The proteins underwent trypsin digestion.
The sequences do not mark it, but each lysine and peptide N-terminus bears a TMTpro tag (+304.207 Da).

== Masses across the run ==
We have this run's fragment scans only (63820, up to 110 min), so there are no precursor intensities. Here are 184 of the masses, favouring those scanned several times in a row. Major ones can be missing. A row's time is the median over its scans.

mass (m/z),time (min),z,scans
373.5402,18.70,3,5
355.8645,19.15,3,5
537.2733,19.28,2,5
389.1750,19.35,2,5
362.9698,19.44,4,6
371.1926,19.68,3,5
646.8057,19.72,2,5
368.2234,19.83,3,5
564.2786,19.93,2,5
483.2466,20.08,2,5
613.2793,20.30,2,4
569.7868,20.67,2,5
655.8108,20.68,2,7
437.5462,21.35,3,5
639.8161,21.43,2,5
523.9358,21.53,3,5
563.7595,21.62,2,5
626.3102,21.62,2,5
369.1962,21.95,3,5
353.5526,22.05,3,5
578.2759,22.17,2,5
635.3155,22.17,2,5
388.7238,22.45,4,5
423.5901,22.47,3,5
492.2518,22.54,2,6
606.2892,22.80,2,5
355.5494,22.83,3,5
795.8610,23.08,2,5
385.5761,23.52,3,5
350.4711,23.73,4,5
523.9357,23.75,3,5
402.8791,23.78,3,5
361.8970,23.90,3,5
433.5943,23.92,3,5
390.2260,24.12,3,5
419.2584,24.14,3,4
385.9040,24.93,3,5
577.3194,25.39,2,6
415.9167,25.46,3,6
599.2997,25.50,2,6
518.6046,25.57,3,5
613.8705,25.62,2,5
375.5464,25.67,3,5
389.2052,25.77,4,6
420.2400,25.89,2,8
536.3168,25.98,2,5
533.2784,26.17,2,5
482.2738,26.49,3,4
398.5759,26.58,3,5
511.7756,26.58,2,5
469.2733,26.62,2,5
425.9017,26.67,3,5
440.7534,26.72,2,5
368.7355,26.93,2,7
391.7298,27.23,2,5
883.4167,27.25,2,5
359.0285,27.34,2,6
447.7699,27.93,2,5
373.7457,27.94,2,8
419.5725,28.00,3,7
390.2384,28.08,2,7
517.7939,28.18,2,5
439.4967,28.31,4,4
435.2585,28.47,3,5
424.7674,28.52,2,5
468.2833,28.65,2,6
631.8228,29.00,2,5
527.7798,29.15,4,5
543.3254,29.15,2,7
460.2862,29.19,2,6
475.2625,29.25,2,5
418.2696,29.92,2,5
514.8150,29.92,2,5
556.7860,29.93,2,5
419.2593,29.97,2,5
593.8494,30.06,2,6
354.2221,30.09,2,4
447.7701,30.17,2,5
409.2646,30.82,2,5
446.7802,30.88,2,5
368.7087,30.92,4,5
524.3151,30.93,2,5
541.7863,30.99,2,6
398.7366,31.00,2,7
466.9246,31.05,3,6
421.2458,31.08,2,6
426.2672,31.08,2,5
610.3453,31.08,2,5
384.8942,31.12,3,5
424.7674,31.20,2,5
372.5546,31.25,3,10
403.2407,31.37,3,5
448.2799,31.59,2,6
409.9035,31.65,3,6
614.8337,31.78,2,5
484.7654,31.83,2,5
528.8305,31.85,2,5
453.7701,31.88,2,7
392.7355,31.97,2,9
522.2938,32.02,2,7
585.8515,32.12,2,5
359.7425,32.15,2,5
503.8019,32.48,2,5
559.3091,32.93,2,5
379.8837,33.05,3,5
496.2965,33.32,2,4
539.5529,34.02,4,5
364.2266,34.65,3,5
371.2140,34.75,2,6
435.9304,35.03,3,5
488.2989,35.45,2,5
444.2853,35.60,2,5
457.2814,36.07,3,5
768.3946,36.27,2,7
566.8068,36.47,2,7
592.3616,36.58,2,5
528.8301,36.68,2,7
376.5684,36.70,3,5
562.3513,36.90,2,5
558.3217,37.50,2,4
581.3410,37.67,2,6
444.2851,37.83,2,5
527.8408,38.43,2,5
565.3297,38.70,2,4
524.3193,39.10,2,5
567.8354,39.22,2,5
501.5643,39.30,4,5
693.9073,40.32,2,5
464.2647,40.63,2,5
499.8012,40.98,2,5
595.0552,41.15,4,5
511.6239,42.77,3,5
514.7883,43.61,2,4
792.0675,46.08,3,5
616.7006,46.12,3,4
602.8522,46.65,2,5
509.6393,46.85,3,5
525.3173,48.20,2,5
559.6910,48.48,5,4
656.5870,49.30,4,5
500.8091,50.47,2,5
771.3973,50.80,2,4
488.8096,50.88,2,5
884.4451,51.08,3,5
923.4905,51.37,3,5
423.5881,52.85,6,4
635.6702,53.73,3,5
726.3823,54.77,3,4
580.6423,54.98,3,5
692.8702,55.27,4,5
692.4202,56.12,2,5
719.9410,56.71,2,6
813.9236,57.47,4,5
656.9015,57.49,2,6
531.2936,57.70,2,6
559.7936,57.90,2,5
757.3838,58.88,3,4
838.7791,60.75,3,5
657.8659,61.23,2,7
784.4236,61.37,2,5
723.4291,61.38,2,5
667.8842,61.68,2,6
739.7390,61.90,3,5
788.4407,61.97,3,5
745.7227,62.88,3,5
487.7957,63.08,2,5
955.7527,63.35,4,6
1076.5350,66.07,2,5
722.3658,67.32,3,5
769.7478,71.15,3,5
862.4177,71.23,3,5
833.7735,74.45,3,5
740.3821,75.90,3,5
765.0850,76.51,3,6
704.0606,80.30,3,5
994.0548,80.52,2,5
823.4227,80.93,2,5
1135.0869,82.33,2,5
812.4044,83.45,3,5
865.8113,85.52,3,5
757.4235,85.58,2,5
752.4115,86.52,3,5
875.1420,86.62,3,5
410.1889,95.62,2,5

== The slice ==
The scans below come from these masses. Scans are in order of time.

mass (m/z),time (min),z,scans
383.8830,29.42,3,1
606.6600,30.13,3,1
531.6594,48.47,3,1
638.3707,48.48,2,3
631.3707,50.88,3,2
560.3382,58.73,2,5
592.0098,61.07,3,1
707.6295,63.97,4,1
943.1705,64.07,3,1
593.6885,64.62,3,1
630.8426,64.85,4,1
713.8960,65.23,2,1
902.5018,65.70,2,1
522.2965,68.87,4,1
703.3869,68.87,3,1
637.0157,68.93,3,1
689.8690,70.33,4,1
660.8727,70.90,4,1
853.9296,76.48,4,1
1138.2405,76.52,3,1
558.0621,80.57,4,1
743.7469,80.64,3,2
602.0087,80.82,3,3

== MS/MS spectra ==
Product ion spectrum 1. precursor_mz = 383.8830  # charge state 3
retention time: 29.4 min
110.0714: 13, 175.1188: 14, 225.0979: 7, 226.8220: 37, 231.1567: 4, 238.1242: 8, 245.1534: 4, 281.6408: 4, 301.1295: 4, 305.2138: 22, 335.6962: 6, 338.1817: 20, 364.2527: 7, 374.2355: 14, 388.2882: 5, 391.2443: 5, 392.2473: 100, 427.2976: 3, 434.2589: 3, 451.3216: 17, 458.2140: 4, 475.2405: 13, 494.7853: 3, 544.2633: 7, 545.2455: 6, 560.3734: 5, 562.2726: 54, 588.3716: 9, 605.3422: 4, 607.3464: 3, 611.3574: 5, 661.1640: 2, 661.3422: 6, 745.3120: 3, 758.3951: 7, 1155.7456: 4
Ranking:
  SPVSHYR (confidence 99%)
Ion assignments: 110.0714 [imm H]; 175.1188 [y1]; 225.0979 [internal SH]; 238.1242 [y3++]; 281.6408 [y4++]; 301.1295 [internal HY]; 305.2138 [intact tag]; 338.1817 [y2]; 364.2527 [a1]; 392.2473 [b1]; 458.2140 [y3-NH3]; 475.2405 [y3]; 544.2633 [y4-H2O]; 545.2455 [y4-NH3]; 560.3734 [a3]; 562.2726 [y4]; 588.3716 [b3]; 661.3422 [y5]; 758.3951 [y6]

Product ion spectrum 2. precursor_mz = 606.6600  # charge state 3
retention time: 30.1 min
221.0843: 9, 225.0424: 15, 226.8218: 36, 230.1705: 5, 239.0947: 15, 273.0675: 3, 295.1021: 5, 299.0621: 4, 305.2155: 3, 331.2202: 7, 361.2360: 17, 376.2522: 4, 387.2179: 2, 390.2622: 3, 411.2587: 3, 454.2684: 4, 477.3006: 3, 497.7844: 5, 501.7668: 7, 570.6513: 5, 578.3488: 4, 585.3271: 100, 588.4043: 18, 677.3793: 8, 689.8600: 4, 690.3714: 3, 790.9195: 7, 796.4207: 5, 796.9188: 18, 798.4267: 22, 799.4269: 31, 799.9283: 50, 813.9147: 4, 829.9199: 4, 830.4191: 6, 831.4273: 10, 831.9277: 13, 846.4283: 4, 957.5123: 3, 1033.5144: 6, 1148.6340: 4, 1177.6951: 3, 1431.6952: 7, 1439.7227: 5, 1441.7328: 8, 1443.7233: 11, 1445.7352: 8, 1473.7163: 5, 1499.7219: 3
Ranking:
  ATEAM[+15.9949]SADNKR (confidence 90%)
Ion assignments: 305.2155 [intact tag]; 361.2360 [y3++]; 376.2522 [b1]; 454.2684 [y5++]; 477.3006 [b2]; 497.7844 [y6++]; 578.3488 [a3]; 585.3271 [p-CH4SO+++]; 677.3793 [b4]; 813.9147 [b10-NH3++]; 1033.5144 [b8-CH4SO]; 1148.6340 [y8-CH4SO]

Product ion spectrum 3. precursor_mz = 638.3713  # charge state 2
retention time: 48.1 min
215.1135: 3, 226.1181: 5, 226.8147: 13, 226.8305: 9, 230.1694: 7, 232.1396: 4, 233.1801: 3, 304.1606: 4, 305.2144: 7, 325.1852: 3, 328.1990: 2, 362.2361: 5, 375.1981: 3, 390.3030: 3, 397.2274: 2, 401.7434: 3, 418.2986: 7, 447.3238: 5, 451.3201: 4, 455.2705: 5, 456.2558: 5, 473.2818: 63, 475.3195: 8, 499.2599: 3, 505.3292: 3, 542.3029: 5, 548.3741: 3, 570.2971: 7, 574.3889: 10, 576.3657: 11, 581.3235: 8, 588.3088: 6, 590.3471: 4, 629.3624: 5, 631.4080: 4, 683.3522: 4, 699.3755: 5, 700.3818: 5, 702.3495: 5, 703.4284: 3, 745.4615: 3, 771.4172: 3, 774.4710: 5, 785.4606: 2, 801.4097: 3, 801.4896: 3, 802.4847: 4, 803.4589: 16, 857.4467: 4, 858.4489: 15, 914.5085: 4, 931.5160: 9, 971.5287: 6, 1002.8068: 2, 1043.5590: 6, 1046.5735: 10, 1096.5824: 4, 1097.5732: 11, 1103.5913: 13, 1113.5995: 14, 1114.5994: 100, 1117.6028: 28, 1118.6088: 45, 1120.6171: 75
Ranking:
  GIVGGN[+0.9840]QIGR (confidence 99%)
Ion assignments: 215.1135 [y2-NH3]; 232.1396 [y2]; 305.2144 [intact tag]; 328.1990 [y3-NH3]; 362.2361 [b1]; 447.3238 [a2]; 455.2705 [y4-H2O]; 456.2558 [y4-NH3]; 473.2818 [y4]; 475.3195 [b2]; 574.3889 [b3]; 588.3088 [y5]; 629.3624 [p-H2O++]; 631.4080 [b4]; 702.3495 [y7]; 801.4097 [y8]; 803.4589 [b6]; 914.5085 [y9]; 931.5160 [b7]

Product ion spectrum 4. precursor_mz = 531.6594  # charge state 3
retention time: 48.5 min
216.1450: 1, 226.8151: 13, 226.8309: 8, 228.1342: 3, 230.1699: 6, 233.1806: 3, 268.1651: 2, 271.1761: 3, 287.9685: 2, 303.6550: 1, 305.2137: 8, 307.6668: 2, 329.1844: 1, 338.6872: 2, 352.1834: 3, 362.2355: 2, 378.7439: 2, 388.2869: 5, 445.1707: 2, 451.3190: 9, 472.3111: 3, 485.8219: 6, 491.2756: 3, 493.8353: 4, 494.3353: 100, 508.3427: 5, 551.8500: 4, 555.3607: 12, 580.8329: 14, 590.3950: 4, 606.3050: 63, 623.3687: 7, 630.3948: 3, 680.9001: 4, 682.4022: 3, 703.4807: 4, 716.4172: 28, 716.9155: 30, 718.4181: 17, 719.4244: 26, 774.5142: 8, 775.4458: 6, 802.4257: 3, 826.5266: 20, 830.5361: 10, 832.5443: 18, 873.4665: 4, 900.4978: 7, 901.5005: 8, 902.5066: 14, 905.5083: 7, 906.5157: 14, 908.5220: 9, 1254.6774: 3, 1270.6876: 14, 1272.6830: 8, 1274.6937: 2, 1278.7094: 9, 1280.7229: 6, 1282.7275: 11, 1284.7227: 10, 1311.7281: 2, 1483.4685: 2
Ranking:
  GEDPVAIRK (confidence 99%)
Ion assignments: 268.1651 [internal PVA]; 305.2137 [intact tag]; 362.2355 [b1]; 451.3190 [y1]; 485.8219 [y6-NH3++]; 491.2756 [b2]; 494.3353 [y6++]; 551.8500 [y7++]; 590.3950 [y2-NH3]; 606.3050 [b3]; 703.4807 [y3-NH3]; 774.5142 [y4-NH3]; 802.4257 [b5]; 873.4665 [b6]

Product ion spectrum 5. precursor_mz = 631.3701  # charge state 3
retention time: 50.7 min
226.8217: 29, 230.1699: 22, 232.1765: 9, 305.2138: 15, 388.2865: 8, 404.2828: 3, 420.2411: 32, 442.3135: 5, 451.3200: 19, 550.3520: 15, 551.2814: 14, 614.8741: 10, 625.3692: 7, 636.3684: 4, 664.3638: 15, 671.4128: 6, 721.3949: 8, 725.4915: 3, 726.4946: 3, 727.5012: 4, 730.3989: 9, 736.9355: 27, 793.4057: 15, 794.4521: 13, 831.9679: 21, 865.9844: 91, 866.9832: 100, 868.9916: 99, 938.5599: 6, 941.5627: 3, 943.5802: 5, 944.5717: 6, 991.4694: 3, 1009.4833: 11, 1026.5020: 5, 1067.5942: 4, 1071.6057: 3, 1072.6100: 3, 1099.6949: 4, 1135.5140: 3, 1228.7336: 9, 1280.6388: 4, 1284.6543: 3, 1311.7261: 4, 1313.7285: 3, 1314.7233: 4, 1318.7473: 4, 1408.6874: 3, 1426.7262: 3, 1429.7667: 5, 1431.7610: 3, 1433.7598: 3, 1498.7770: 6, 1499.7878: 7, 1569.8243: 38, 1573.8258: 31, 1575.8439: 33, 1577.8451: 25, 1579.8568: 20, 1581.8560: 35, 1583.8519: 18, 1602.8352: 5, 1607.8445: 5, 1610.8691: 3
Ranking:
  DMIESEKK (confidence 99%)
Ion assignments: 305.2138 [intact tag]; 420.2411 [b1]; 442.3135 [y2++]; 451.3200 [y1]; 550.3520 [y4++]; 551.2814 [b2]; 614.8741 [y5++]; 625.3692 [p-H2O+++]; 636.3684 [a3]; 664.3638 [b3]; 671.4128 [y6++]; 721.3949 [b7++]; 736.9355 [y7++]; 793.4057 [b4]; 991.4694 [b6-H2O]; 1009.4833 [b6]; 1099.6949 [y4]; 1228.7336 [y5]

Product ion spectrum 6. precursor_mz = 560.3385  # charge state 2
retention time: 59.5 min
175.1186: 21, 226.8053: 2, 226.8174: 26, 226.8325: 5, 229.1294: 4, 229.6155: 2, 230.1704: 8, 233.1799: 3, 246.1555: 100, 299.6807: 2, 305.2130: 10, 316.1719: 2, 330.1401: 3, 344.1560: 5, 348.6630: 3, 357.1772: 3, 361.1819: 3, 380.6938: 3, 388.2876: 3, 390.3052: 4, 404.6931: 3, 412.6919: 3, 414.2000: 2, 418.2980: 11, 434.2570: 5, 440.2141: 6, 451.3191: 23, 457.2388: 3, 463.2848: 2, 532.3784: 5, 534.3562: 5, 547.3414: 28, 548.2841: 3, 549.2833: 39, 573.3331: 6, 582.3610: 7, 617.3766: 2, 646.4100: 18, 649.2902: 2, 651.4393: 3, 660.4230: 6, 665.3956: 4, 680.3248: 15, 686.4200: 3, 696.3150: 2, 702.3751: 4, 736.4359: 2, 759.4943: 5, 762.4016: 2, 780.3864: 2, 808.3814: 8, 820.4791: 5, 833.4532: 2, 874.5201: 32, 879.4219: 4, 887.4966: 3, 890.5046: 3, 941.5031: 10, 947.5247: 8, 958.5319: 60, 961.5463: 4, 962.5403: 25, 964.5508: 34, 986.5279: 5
Ranking:
  LEVIDAR (confidence 98%)
Ion assignments: 175.1186 [y1]; 229.1294 [y2-NH3]; 246.1555 [y2]; 305.2130 [intact tag]; 344.1560 [y3-NH3]; 361.1819 [y3]; 390.3052 [a1]; 418.2980 [b1]; 457.2388 [y4-NH3]; 547.3414 [b2]; 573.3331 [y5]; 646.4100 [b3]; 702.3751 [y6]; 759.4943 [b4]; 874.5201 [b5]

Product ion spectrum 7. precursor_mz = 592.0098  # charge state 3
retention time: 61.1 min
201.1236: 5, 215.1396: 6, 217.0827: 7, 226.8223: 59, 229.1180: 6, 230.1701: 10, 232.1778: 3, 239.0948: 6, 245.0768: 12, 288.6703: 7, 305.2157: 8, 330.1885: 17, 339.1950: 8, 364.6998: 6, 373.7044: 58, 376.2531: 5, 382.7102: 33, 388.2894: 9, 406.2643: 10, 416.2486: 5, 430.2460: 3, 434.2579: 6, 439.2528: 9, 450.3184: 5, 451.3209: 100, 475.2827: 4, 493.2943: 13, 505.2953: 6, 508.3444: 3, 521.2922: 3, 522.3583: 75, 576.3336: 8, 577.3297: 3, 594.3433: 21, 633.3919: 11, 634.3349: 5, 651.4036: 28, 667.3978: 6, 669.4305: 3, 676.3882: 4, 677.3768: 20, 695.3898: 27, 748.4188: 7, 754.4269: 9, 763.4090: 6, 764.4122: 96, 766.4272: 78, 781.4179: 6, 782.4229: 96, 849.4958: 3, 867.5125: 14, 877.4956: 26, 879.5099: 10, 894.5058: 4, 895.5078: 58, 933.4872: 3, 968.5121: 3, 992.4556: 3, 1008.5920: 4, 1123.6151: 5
Ranking:
  TSTTSLIDEAK (confidence 99%)
Ion assignments: 201.1236 [internal SL]; 217.0827 [internal DE-CO]; 229.1180 [internal ID]; 245.0768 [internal DE]; 305.2157 [intact tag]; 406.2643 [b1]; 451.3209 [y1]; 475.2827 [b2-H2O]; 493.2943 [b2]; 522.3583 [y2]; 576.3336 [b3-H2O]; 594.3433 [b3]; 633.3919 [y3-H2O]; 651.4036 [y3]; 667.3978 [a4]; 677.3768 [b4-H2O]; 695.3898 [b4]; 748.4188 [y4-H2O]; 754.4269 [a5]; 764.4122 [b5-H2O]; 766.4272 [y4]; 782.4229 [b5]; 867.5125 [a6]; 877.4956 [b6-H2O]; 879.5099 [y5]; 895.5078 [b6]; 1008.5920 [b7]; 1123.6151 [b8]

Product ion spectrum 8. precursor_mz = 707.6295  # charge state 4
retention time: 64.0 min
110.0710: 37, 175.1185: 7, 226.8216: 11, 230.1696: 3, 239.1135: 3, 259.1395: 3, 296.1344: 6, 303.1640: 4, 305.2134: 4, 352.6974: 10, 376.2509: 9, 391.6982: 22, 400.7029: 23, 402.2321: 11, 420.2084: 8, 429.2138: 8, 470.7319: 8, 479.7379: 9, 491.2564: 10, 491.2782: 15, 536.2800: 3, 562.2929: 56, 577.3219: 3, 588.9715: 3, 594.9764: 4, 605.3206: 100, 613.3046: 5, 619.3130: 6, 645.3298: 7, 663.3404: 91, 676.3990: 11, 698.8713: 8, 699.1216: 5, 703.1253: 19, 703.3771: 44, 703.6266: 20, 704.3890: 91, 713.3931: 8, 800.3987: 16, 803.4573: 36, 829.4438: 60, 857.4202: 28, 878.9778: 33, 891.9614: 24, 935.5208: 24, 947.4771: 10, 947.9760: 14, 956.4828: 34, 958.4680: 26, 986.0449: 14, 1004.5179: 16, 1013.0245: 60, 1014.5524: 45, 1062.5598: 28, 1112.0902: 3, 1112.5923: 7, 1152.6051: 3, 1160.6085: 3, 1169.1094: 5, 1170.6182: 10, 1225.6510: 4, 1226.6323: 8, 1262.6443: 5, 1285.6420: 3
Ranking:
  ADNVVLENGGRLDVLTGHTATNTR (confidence 99%)
Ion assignments: 110.0710 [imm H]; 175.1185 [y1]; 239.1135 [internal HT]; 259.1395 [y2-NH3]; 296.1344 [internal TGH]; 305.2134 [intact tag]; 376.2509 [b1]; 391.6982 [y7-H2O++]; 400.7029 [y7++]; 420.2084 [y8-H2O++]; 429.2138 [y8++]; 470.7319 [y9-H2O++]; 479.7379 [y9++]; 491.2564 [y4]; 491.2782 [b2]; 536.2800 [y10++]; 562.2929 [y5]; 577.3219 [a3]; 594.9764 [y17+++]; 605.3206 [b3]; 645.3298 [y6-H2O]; 663.3404 [y6]; 703.1253 [p-H2O++++]; 703.3771 [p-NH3++++]; 703.6266 [p-NH3++++ isotope]; 704.3890 [b4]; 800.3987 [y7]; 803.4573 [b5]; 829.4438 [b13++]; 857.4202 [y8]; 878.9778 [b14++]; 891.9614 [y17++]; 935.5208 [b15++]; 947.4771 [y18-H2O++]; 947.9760 [y18-NH3++]; 956.4828 [y18++]; 958.4680 [y9]; 986.0449 [b16++]; 1004.5179 [y19-NH3++]; 1013.0245 [y19++]; 1014.5524 [b17++]; 1062.5598 [y20++]; 1112.0902 [y21++]; 1112.5923 [y21++ isotope]; 1152.6051 [y11-H2O]; 1160.6085 [b20-NH3++]; 1170.6182 [y11]; 1226.6323 [y23++]; 1285.6420 [y12]

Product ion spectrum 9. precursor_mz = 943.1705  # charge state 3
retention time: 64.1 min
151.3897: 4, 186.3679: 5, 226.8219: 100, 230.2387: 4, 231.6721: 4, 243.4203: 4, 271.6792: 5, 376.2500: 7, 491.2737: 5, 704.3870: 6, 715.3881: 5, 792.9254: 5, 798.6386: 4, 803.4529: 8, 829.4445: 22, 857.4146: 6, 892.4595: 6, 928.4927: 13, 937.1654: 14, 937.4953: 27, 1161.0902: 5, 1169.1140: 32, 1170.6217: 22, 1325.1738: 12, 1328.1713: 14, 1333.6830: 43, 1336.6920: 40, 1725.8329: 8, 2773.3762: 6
The same neutral mass as scan 8, at another charge and at about the same time. Recurring here: that scan's b1, b2, b4, b5, b13++, y8 and y11.
Ranking:
  ADNVVLENGGRLDVLTGHTATNTR (confidence 90%)
Ion assignments: 376.2500 [b1]; 491.2737 [b2]; 704.3870 [b4]; 715.3881 [b11++]; 803.4529 [b5]; 829.4445 [b13++]; 857.4146 [y8]; 937.1654 [p-H2O+++]; 937.4953 [p-NH3+++]; 1169.1140 [b20++]; 1170.6217 [y11]

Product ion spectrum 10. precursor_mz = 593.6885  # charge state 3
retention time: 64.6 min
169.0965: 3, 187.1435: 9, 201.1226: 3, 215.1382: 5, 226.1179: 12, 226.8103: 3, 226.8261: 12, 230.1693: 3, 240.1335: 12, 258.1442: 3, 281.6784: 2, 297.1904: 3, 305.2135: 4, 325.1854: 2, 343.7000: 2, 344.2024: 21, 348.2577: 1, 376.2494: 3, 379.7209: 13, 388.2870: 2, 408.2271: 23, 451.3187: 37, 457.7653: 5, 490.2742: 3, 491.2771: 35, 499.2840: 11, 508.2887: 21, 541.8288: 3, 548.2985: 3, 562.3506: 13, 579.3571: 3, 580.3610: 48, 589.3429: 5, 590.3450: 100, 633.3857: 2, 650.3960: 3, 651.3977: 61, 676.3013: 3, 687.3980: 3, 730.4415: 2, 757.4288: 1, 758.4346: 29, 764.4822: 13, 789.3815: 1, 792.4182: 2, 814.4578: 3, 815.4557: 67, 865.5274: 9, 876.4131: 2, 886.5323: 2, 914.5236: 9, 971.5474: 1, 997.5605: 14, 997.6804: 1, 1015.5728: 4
Ranking:
  ADVPAGVTLAEK (confidence 99%)
Ion assignments: 169.0965 [internal PA]; 187.1435 [internal TL-CO]; 201.1226 [internal VT]; 215.1382 [internal TL]; 226.1179 [internal PAG]; 240.1335 [internal GVT-H2O]; 258.1442 [internal GVT]; 281.6784 [y2-H2O++]; 305.2135 [intact tag]; 325.1854 [internal VPAG]; 348.2577 [a1]; 376.2494 [b1]; 451.3187 [y1]; 491.2771 [b2]; 562.3506 [a3]; 580.3610 [y2]; 590.3450 [b3]; 633.3857 [y3-H2O]; 651.3977 [y3]; 687.3980 [b4]; 730.4415 [a5]; 758.4346 [b5]; 764.4822 [y4]; 815.4557 [b6]; 865.5274 [y5]; 886.5323 [a7]; 914.5236 [b7]; 997.5605 [b8-H2O]; 1015.5728 [b8]

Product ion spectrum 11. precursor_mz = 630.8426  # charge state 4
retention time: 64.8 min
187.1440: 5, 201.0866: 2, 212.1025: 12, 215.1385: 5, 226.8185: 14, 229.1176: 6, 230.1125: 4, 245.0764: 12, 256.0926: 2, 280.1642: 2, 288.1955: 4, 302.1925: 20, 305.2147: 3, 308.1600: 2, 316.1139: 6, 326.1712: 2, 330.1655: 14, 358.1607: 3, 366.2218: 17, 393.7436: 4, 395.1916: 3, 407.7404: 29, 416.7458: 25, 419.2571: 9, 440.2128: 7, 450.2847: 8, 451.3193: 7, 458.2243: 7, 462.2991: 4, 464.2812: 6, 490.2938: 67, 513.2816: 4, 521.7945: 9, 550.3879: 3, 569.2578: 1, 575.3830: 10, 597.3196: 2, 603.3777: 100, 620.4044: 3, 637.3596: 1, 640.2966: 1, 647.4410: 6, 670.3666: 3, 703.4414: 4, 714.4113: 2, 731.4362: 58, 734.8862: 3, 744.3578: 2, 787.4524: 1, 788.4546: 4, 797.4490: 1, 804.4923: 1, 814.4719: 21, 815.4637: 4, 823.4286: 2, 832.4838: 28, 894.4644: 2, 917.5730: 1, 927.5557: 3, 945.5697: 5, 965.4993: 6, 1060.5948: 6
Ranking:
  YEM[+15.9949]YKEFEEPVK (confidence 90%)
Ion assignments: 305.2147 [intact tag]; 451.3193 [y1]; 550.3879 [y2]; 597.3196 [b2]; 647.4410 [y3]; 670.3666 [b5++]; 734.8862 [b6++]; 744.3578 [b3]

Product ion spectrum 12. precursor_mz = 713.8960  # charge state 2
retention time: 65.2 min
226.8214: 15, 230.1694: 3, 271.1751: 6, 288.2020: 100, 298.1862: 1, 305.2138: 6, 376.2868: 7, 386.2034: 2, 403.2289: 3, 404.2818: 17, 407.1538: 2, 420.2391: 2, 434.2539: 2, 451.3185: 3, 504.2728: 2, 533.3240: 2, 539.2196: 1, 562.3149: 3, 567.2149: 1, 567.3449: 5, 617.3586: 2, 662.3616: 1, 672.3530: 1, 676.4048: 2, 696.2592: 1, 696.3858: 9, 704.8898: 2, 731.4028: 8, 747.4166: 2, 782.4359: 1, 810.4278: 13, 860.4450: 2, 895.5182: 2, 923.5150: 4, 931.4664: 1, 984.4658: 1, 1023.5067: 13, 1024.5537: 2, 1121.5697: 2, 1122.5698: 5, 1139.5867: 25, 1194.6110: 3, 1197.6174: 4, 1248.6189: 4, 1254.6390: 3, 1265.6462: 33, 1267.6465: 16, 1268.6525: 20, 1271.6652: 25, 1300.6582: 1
Ranking:
  VYENLTDIR (confidence 99%)
Ion assignments: 271.1751 [y2-NH3]; 288.2020 [y2]; 305.2138 [intact tag]; 376.2868 [a1]; 386.2034 [y3-NH3]; 403.2289 [y3]; 404.2818 [b1]; 407.1538 [internal YEN]; 504.2728 [y4]; 567.3449 [b2]; 617.3586 [y5]; 696.3858 [b3]; 704.8898 [p-H2O++]; 731.4028 [y6]; 782.4359 [a4]; 810.4278 [b4]; 860.4450 [y7]; 895.5182 [a5]; 923.5150 [b5]; 1023.5067 [y8]; 1024.5537 [b6]; 1121.5697 [b7-H2O]; 1122.5698 [b7-NH3]; 1139.5867 [b7]

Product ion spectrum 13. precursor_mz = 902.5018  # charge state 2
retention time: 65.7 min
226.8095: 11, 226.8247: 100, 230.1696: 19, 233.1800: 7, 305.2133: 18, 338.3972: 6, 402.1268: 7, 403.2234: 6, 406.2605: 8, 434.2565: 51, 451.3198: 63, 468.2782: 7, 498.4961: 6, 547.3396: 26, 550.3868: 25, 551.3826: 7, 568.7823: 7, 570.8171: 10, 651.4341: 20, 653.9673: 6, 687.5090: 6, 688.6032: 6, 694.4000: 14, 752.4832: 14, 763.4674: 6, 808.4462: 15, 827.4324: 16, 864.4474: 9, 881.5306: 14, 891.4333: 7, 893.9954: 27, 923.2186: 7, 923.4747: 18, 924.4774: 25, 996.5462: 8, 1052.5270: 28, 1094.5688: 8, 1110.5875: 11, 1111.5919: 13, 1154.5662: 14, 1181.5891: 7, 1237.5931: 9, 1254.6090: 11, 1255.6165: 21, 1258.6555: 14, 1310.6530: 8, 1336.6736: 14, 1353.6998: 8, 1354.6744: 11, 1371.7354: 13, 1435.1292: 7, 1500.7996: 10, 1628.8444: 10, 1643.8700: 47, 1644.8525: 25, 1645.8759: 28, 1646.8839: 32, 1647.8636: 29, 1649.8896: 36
Ranking:
  ELFNDETTVK (confidence 99%)
Ion assignments: 305.2133 [intact tag]; 406.2605 [a1]; 434.2565 [b1]; 451.3198 [y1]; 547.3396 [b2]; 550.3868 [y2]; 651.4341 [y3]; 694.4000 [b3]; 752.4832 [y4]; 808.4462 [b4]; 881.5306 [y5]; 893.9954 [p-NH3++]; 923.4747 [b5]; 996.5462 [y6]; 1052.5270 [b6]; 1110.5875 [y7]; 1111.5919 [y7 isotope]; 1237.5931 [b8-NH3]; 1254.6090 [b8]; 1336.6736 [b9-NH3]; 1353.6998 [b9]

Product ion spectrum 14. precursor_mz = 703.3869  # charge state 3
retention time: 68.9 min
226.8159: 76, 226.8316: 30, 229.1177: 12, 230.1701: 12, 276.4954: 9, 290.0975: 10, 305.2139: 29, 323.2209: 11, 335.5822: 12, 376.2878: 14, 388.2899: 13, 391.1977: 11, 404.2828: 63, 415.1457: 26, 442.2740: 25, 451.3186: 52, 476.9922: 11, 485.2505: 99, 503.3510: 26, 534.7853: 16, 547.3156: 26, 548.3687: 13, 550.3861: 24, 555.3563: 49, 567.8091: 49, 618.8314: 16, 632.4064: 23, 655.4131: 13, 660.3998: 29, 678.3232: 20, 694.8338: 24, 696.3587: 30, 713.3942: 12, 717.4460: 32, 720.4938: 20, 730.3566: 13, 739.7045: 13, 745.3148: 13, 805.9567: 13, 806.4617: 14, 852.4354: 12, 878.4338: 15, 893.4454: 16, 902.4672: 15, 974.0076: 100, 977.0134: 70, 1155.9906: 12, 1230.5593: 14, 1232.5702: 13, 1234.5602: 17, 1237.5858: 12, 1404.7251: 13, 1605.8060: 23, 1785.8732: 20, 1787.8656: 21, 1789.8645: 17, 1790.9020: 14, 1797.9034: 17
Ranking:
  VVVDAADYNDAVVK with a sodium ion in place of a proton (+21.982 Da) (unlocalised) (confidence 90%)
Ion assignments: 305.2139 [intact tag]; 376.2878 [a1]; 404.2828 [b1]; 451.3186 [y1]; 503.3510 [b2]; 550.3861 [y2]; 567.8091 [y7++]; 696.3587 [y10++]; 717.4460 [b4]; 720.4938 [y4]; 1605.8060 [y12]

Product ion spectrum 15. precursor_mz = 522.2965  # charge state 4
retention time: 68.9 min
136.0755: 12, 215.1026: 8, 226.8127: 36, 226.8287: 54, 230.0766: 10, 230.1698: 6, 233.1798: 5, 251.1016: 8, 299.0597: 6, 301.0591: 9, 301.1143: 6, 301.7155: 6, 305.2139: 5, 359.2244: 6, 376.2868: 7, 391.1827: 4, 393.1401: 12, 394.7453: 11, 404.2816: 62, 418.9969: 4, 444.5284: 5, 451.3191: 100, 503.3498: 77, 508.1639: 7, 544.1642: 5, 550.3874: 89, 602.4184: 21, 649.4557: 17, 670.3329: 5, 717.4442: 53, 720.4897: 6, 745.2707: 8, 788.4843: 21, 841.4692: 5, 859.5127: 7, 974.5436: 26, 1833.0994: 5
Compared with scan 14, this peptide measures about 21.98 Da lighter. The peaks in common include that scan's b1, b2, b4, y1, y2 and y4.
Ranking:
  VVVDAADYNDAVVK (confidence 99%)
Ion assignments: 136.0755 [imm Y]; 215.1026 [internal VD]; 230.0766 [internal ND]; 301.1143 [internal NDA]; 305.2139 [intact tag]; 376.2868 [a1]; 393.1401 [internal DYN]; 404.2816 [b1]; 451.3191 [y1]; 503.3498 [b2]; 508.1639 [internal DYND]; 550.3874 [y2]; 602.4184 [b3]; 649.4557 [y3]; 717.4442 [b4]; 720.4897 [y4]; 788.4843 [b5]; 859.5127 [b6]; 974.5436 [b7]

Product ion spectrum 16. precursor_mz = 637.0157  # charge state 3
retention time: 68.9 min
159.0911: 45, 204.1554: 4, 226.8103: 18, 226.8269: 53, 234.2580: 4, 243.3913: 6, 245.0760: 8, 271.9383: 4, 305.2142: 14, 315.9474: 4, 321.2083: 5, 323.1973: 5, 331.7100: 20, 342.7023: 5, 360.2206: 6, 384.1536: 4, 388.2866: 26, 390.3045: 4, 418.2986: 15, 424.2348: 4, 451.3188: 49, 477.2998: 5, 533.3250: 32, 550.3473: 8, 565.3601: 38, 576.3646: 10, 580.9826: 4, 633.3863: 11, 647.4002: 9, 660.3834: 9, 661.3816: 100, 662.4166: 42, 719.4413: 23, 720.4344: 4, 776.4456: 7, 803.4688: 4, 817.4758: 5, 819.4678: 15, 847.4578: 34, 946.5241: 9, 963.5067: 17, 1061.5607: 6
Ranking:
  IDQWVDEGPNK (confidence 99%)
Ion assignments: 159.0911 [imm W]; 245.0760 [internal DE]; 305.2142 [intact tag]; 323.1973 [y3-NH3++]; 331.7100 [y3++]; 360.2206 [y4++]; 390.3045 [a1]; 418.2986 [b1]; 451.3188 [y1]; 533.3250 [b2]; 565.3601 [y2]; 633.3863 [a3]; 661.3816 [b3]; 662.4166 [y3]; 719.4413 [y4]; 819.4678 [a4]; 847.4578 [b4]; 946.5241 [b5]; 963.5067 [y6]; 1061.5607 [b6]

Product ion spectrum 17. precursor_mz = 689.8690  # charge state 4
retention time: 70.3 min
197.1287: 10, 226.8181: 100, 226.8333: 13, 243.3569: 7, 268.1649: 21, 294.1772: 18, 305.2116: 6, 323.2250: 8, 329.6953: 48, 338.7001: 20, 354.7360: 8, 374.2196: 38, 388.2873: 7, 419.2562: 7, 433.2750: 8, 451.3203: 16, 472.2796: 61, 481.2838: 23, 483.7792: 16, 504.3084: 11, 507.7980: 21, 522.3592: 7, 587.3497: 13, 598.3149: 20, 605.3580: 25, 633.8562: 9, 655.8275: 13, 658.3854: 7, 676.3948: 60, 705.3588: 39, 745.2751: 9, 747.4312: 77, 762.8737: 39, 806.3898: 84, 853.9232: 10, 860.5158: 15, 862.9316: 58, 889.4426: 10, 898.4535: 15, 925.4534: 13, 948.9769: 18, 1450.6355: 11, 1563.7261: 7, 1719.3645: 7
Ranking:
  QATAALTALSDVDNDEETRK (confidence 99%)
Ion assignments: 305.2116 [intact tag]; 354.7360 [y3++]; 419.2562 [y4++]; 433.2750 [b1]; 451.3203 [y1]; 483.7792 [y5++]; 504.3084 [b2]; 587.3497 [b3-H2O]; 598.3149 [y7++]; 605.3580 [b3]; 655.8275 [y8++]; 658.3854 [b4-H2O]; 676.3948 [b4]; 705.3588 [y9++]; 747.4312 [b5]; 762.8737 [y10++]; 806.3898 [y11++]; 853.9232 [y12-H2O++]; 860.5158 [b6]; 862.9316 [y12++]; 889.4426 [y13-H2O++]; 898.4535 [y13++]; 948.9769 [y14++]

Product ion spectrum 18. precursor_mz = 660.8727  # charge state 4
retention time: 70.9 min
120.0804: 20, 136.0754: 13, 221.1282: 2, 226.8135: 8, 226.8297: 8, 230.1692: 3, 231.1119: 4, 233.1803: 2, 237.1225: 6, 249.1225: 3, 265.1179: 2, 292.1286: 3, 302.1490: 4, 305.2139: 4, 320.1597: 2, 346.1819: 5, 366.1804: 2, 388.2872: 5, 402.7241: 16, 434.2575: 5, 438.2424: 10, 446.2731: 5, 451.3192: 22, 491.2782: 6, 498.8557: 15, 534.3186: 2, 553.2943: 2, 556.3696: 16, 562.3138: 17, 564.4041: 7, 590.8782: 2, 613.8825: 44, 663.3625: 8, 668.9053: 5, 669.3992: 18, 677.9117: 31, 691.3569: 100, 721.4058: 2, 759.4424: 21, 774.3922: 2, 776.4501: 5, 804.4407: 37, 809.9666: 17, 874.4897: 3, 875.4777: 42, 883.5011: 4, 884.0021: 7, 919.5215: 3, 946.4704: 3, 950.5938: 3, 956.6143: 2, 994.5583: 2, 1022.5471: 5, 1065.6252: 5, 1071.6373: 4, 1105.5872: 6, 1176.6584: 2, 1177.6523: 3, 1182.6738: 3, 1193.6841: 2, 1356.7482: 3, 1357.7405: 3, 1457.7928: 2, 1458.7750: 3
Ranking:
  EGAELAFTYQN[+0.9840]DKLK (confidence 95%)
Ion assignments: 120.0804 [imm F]; 136.0754 [imm Y]; 221.1282 [internal FT-CO]; 231.1119 [internal FT-H2O]; 237.1225 [internal TY-CO]; 249.1225 [internal FT]; 265.1179 [internal TY]; 292.1286 [internal YQ]; 302.1490 [internal AFT-H2O]; 305.2139 [intact tag]; 320.1597 [internal AFT]; 434.2575 [b1]; 451.3192 [y1]; 491.2782 [b2]; 498.8557 [y3++]; 534.3186 [a3]; 556.3696 [y4++]; 562.3138 [b3]; 564.4041 [y2]; 613.8825 [y5++]; 663.3625 [a4]; 668.9053 [y6-H2O++]; 669.3992 [y6-NH3++]; 677.9117 [y6++]; 691.3569 [b4]; 759.4424 [y7++]; 776.4501 [a5]; 804.4407 [b5]; 809.9666 [y8++]; 874.4897 [y9-H2O++]; 875.4777 [b6]; 883.5011 [y9++]; 884.0021 [y9++ isotope]; 1022.5471 [b7]; 1105.5872 [b8-H2O]

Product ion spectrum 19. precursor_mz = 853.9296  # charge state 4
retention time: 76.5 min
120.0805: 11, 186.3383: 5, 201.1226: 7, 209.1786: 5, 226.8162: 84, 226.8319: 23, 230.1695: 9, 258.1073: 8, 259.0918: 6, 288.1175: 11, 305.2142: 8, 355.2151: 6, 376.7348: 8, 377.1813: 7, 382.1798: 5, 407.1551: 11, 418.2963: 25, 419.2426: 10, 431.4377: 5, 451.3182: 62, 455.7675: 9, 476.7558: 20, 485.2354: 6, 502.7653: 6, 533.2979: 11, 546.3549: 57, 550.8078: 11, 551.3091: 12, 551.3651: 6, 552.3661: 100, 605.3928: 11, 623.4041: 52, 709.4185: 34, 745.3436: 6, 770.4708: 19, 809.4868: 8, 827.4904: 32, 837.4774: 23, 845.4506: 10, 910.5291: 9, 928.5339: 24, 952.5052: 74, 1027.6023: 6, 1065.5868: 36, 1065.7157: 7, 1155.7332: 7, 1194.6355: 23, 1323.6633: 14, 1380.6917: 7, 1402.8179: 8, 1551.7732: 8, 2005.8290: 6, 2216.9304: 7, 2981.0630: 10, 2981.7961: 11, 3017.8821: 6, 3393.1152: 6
Ranking:
  IQYQDIEEGSTM[+15.9949]QEQVDAVTGFATK (confidence 99%)
Ion assignments: 120.0805 [imm F]; 201.1226 [internal VT]; 258.1073 [internal QE]; 259.0918 [internal EE]; 305.2142 [intact tag]; 376.7348 [y4-H2O++]; 377.1813 [internal TGFA]; 407.1551 [internal YQD]; 418.2963 [b1]; 451.3182 [y1]; 455.7675 [y6-H2O++]; 485.2354 [internal QEQV]; 546.3549 [b2]; 552.3661 [y2]; 605.3928 [y3-H2O]; 623.4041 [y3]; 709.4185 [b3]; 770.4708 [y4]; 809.4868 [y5-H2O]; 827.4904 [y5]; 837.4774 [b4]; 910.5291 [y6-H2O]; 928.5339 [y6]; 952.5052 [b5]; 1027.6023 [y7]; 1065.5868 [b6]; 1194.6355 [b7]; 1323.6633 [b8]; 1380.6917 [b9]

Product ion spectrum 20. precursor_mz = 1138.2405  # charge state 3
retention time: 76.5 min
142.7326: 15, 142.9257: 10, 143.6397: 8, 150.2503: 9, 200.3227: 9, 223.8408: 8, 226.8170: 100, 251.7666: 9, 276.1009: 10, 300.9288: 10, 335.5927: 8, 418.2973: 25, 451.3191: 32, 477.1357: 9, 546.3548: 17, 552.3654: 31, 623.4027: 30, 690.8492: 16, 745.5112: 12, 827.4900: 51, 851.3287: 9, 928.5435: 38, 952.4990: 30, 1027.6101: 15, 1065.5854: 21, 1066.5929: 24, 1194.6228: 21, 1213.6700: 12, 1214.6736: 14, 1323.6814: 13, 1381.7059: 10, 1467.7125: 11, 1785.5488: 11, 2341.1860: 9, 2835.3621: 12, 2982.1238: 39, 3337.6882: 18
Same neutral mass as scan 19, at another charge and at about the same time. The peaks in common include that scan's b7, b8, y1, y2, y3, y5, y6 and y7.
Ranking:
  IQYQDIEEGSTM[+15.9949]QEQVDAVTGFATK (confidence 99%)
Ion assignments: 276.1009 [internal M[+15.9949]Q]; 418.2973 [b1]; 451.3191 [y1]; 546.3548 [b2]; 552.3654 [y2]; 623.4027 [y3]; 827.4900 [y5]; 928.5435 [y6]; 952.4990 [b5]; 1027.6101 [y7]; 1065.5854 [b6]; 1066.5929 [b6 isotope]; 1194.6228 [b7]; 1213.6700 [y9]; 1214.6736 [y9 isotope]; 1323.6814 [b8]; 1467.7125 [b10]

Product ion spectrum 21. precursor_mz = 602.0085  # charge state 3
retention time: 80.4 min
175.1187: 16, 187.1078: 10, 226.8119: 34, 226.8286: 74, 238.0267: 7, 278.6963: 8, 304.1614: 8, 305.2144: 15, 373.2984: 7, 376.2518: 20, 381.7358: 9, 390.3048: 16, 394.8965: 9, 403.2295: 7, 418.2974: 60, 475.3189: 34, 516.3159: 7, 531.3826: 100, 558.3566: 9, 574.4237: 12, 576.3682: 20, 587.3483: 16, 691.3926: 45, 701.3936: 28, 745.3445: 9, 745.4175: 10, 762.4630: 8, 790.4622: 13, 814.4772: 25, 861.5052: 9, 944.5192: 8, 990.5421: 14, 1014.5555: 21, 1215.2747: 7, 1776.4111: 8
Ranking:
  AVTN[+0.9840]VAELNALVER (confidence 99%)
Ion assignments: 175.1187 [y1]; 304.1614 [y2]; 305.2144 [intact tag]; 376.2518 [b1]; 403.2295 [y3]; 475.3189 [b2]; 516.3159 [y4]; 558.3566 [b3-H2O]; 576.3682 [b3]; 587.3483 [y5]; 691.3926 [b4]; 701.3936 [y6]; 762.4630 [a5]; 790.4622 [b5]; 814.4772 [y7]; 861.5052 [b6]; 990.5421 [b7]; 1014.5555 [y9]

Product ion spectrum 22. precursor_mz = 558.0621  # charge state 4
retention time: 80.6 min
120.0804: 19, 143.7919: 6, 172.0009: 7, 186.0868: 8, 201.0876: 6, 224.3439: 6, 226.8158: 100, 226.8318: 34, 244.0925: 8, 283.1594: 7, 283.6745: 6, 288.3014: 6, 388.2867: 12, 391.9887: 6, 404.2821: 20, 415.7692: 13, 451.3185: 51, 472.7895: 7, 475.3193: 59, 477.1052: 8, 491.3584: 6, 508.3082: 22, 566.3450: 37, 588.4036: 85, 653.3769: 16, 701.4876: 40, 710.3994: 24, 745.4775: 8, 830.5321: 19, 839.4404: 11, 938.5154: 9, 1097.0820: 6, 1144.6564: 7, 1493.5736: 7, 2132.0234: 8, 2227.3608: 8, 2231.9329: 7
Ranking:
  VALIENAEFVEGSDK (confidence 99%)
Ion assignments: 120.0804 [imm F]; 186.0868 [internal NA]; 201.0876 [internal AE]; 244.0925 [internal EN]; 283.6745 [y2++]; 404.2821 [b1]; 451.3185 [y1]; 475.3193 [b2]; 566.3450 [y2]; 588.4036 [b3]; 653.3769 [y3]; 701.4876 [b4]; 710.3994 [y4]; 830.5321 [b5]; 839.4404 [y5]; 938.5154 [y6]; 1144.6564 [b8]

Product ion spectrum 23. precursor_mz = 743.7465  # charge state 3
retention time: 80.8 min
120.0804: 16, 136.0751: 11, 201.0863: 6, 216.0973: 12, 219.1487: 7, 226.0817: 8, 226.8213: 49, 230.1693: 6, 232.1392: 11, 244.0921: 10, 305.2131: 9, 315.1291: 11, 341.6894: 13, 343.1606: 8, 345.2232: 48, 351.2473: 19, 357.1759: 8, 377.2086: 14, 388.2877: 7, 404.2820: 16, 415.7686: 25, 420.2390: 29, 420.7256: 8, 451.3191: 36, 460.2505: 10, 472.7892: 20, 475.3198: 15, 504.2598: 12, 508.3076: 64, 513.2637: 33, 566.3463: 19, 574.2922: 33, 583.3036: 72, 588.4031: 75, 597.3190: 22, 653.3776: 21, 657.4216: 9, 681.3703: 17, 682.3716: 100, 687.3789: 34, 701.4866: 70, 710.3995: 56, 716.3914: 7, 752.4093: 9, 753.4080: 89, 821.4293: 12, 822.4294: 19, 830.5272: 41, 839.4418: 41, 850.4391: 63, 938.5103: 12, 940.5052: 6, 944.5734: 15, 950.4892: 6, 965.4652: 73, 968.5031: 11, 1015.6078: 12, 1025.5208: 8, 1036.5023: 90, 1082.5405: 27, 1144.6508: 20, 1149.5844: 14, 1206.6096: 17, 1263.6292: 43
Same neutral mass as scan 22, at another charge and at about the same time. The peaks in common include scan 22's b5, b8, y1, y2, y3, y4, y5 and y6.
Ranking:
  VALIENAEFVEGSDK (confidence 99%)
Ion assignments: 120.0804 [imm F]; 305.2131 [intact tag]; 315.1291 [internal ENA]; 357.1759 [internal IEN]; 404.2820 [b1]; 451.3191 [y1]; 475.3198 [b2]; 566.3463 [y2]; 588.4031 [b3]; 653.3776 [y3]; 701.4866 [b4]; 710.3995 [y4]; 830.5272 [b5]; 839.4418 [y5]; 938.5103 [y6]; 944.5734 [b6]; 1015.6078 [b7]; 1144.6508 [b8]
Likely also present: DYVASQGGLADYINDIGR/3 at m/z 744.38, with 232.1392 [y2]; 345.2232 [y3]; 460.2505 [y4]; 574.2922 [y5]; 583.3036 [b2]; 682.3716 [b3]; 687.3789 [y6]; 753.4080 [b4]; 850.4391 [y7]; 965.4652 [y8]; 968.5031 [b6]; 1025.5208 [b7]; 1036.5023 [y9]; 1082.5405 [b8]; 1149.5844 [y10]; 1206.6096 [y11]; 1263.6292 [y12]

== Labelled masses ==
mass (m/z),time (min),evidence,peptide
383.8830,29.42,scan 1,SPVSHYR
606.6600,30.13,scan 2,ATEAM[+15.9949]SADNKR
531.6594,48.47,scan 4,GEDPVAIRK
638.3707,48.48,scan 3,GIVGGN[+0.9840]QIGR
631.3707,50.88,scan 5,DMIESEKK
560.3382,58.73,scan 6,LEVIDAR
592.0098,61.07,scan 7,TSTTSLIDEAK
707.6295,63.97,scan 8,ADNVVLENGGRLDVLTGHTATNTR
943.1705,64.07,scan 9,ADNVVLENGGRLDVLTGHTATNTR
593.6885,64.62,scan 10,ADVPAGVTLAEK
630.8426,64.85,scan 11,YEM[+15.9949]YKEFEEPVK
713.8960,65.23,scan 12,VYENLTDIR
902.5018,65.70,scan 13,ELFNDETTVK
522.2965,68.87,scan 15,VVVDAADYNDAVVK
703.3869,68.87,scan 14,VVVDAADYNDAVVK + a sodium ion in place of a proton (+21.982 Da) (site open)
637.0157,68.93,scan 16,IDQWVDEGPNK
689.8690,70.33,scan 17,QATAALTALSDVDNDEETRK
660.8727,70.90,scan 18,EGAELAFTYQN[+0.9840]DKLK
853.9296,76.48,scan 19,IQYQDIEEGSTM[+15.9949]QEQVDAVTGFATK
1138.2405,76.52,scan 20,IQYQDIEEGSTM[+15.9949]QEQVDAVTGFATK
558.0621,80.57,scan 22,VALIENAEFVEGSDK
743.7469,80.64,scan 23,VALIENAEFVEGSDK
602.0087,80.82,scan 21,AVTN[+0.9840]VAELNALVER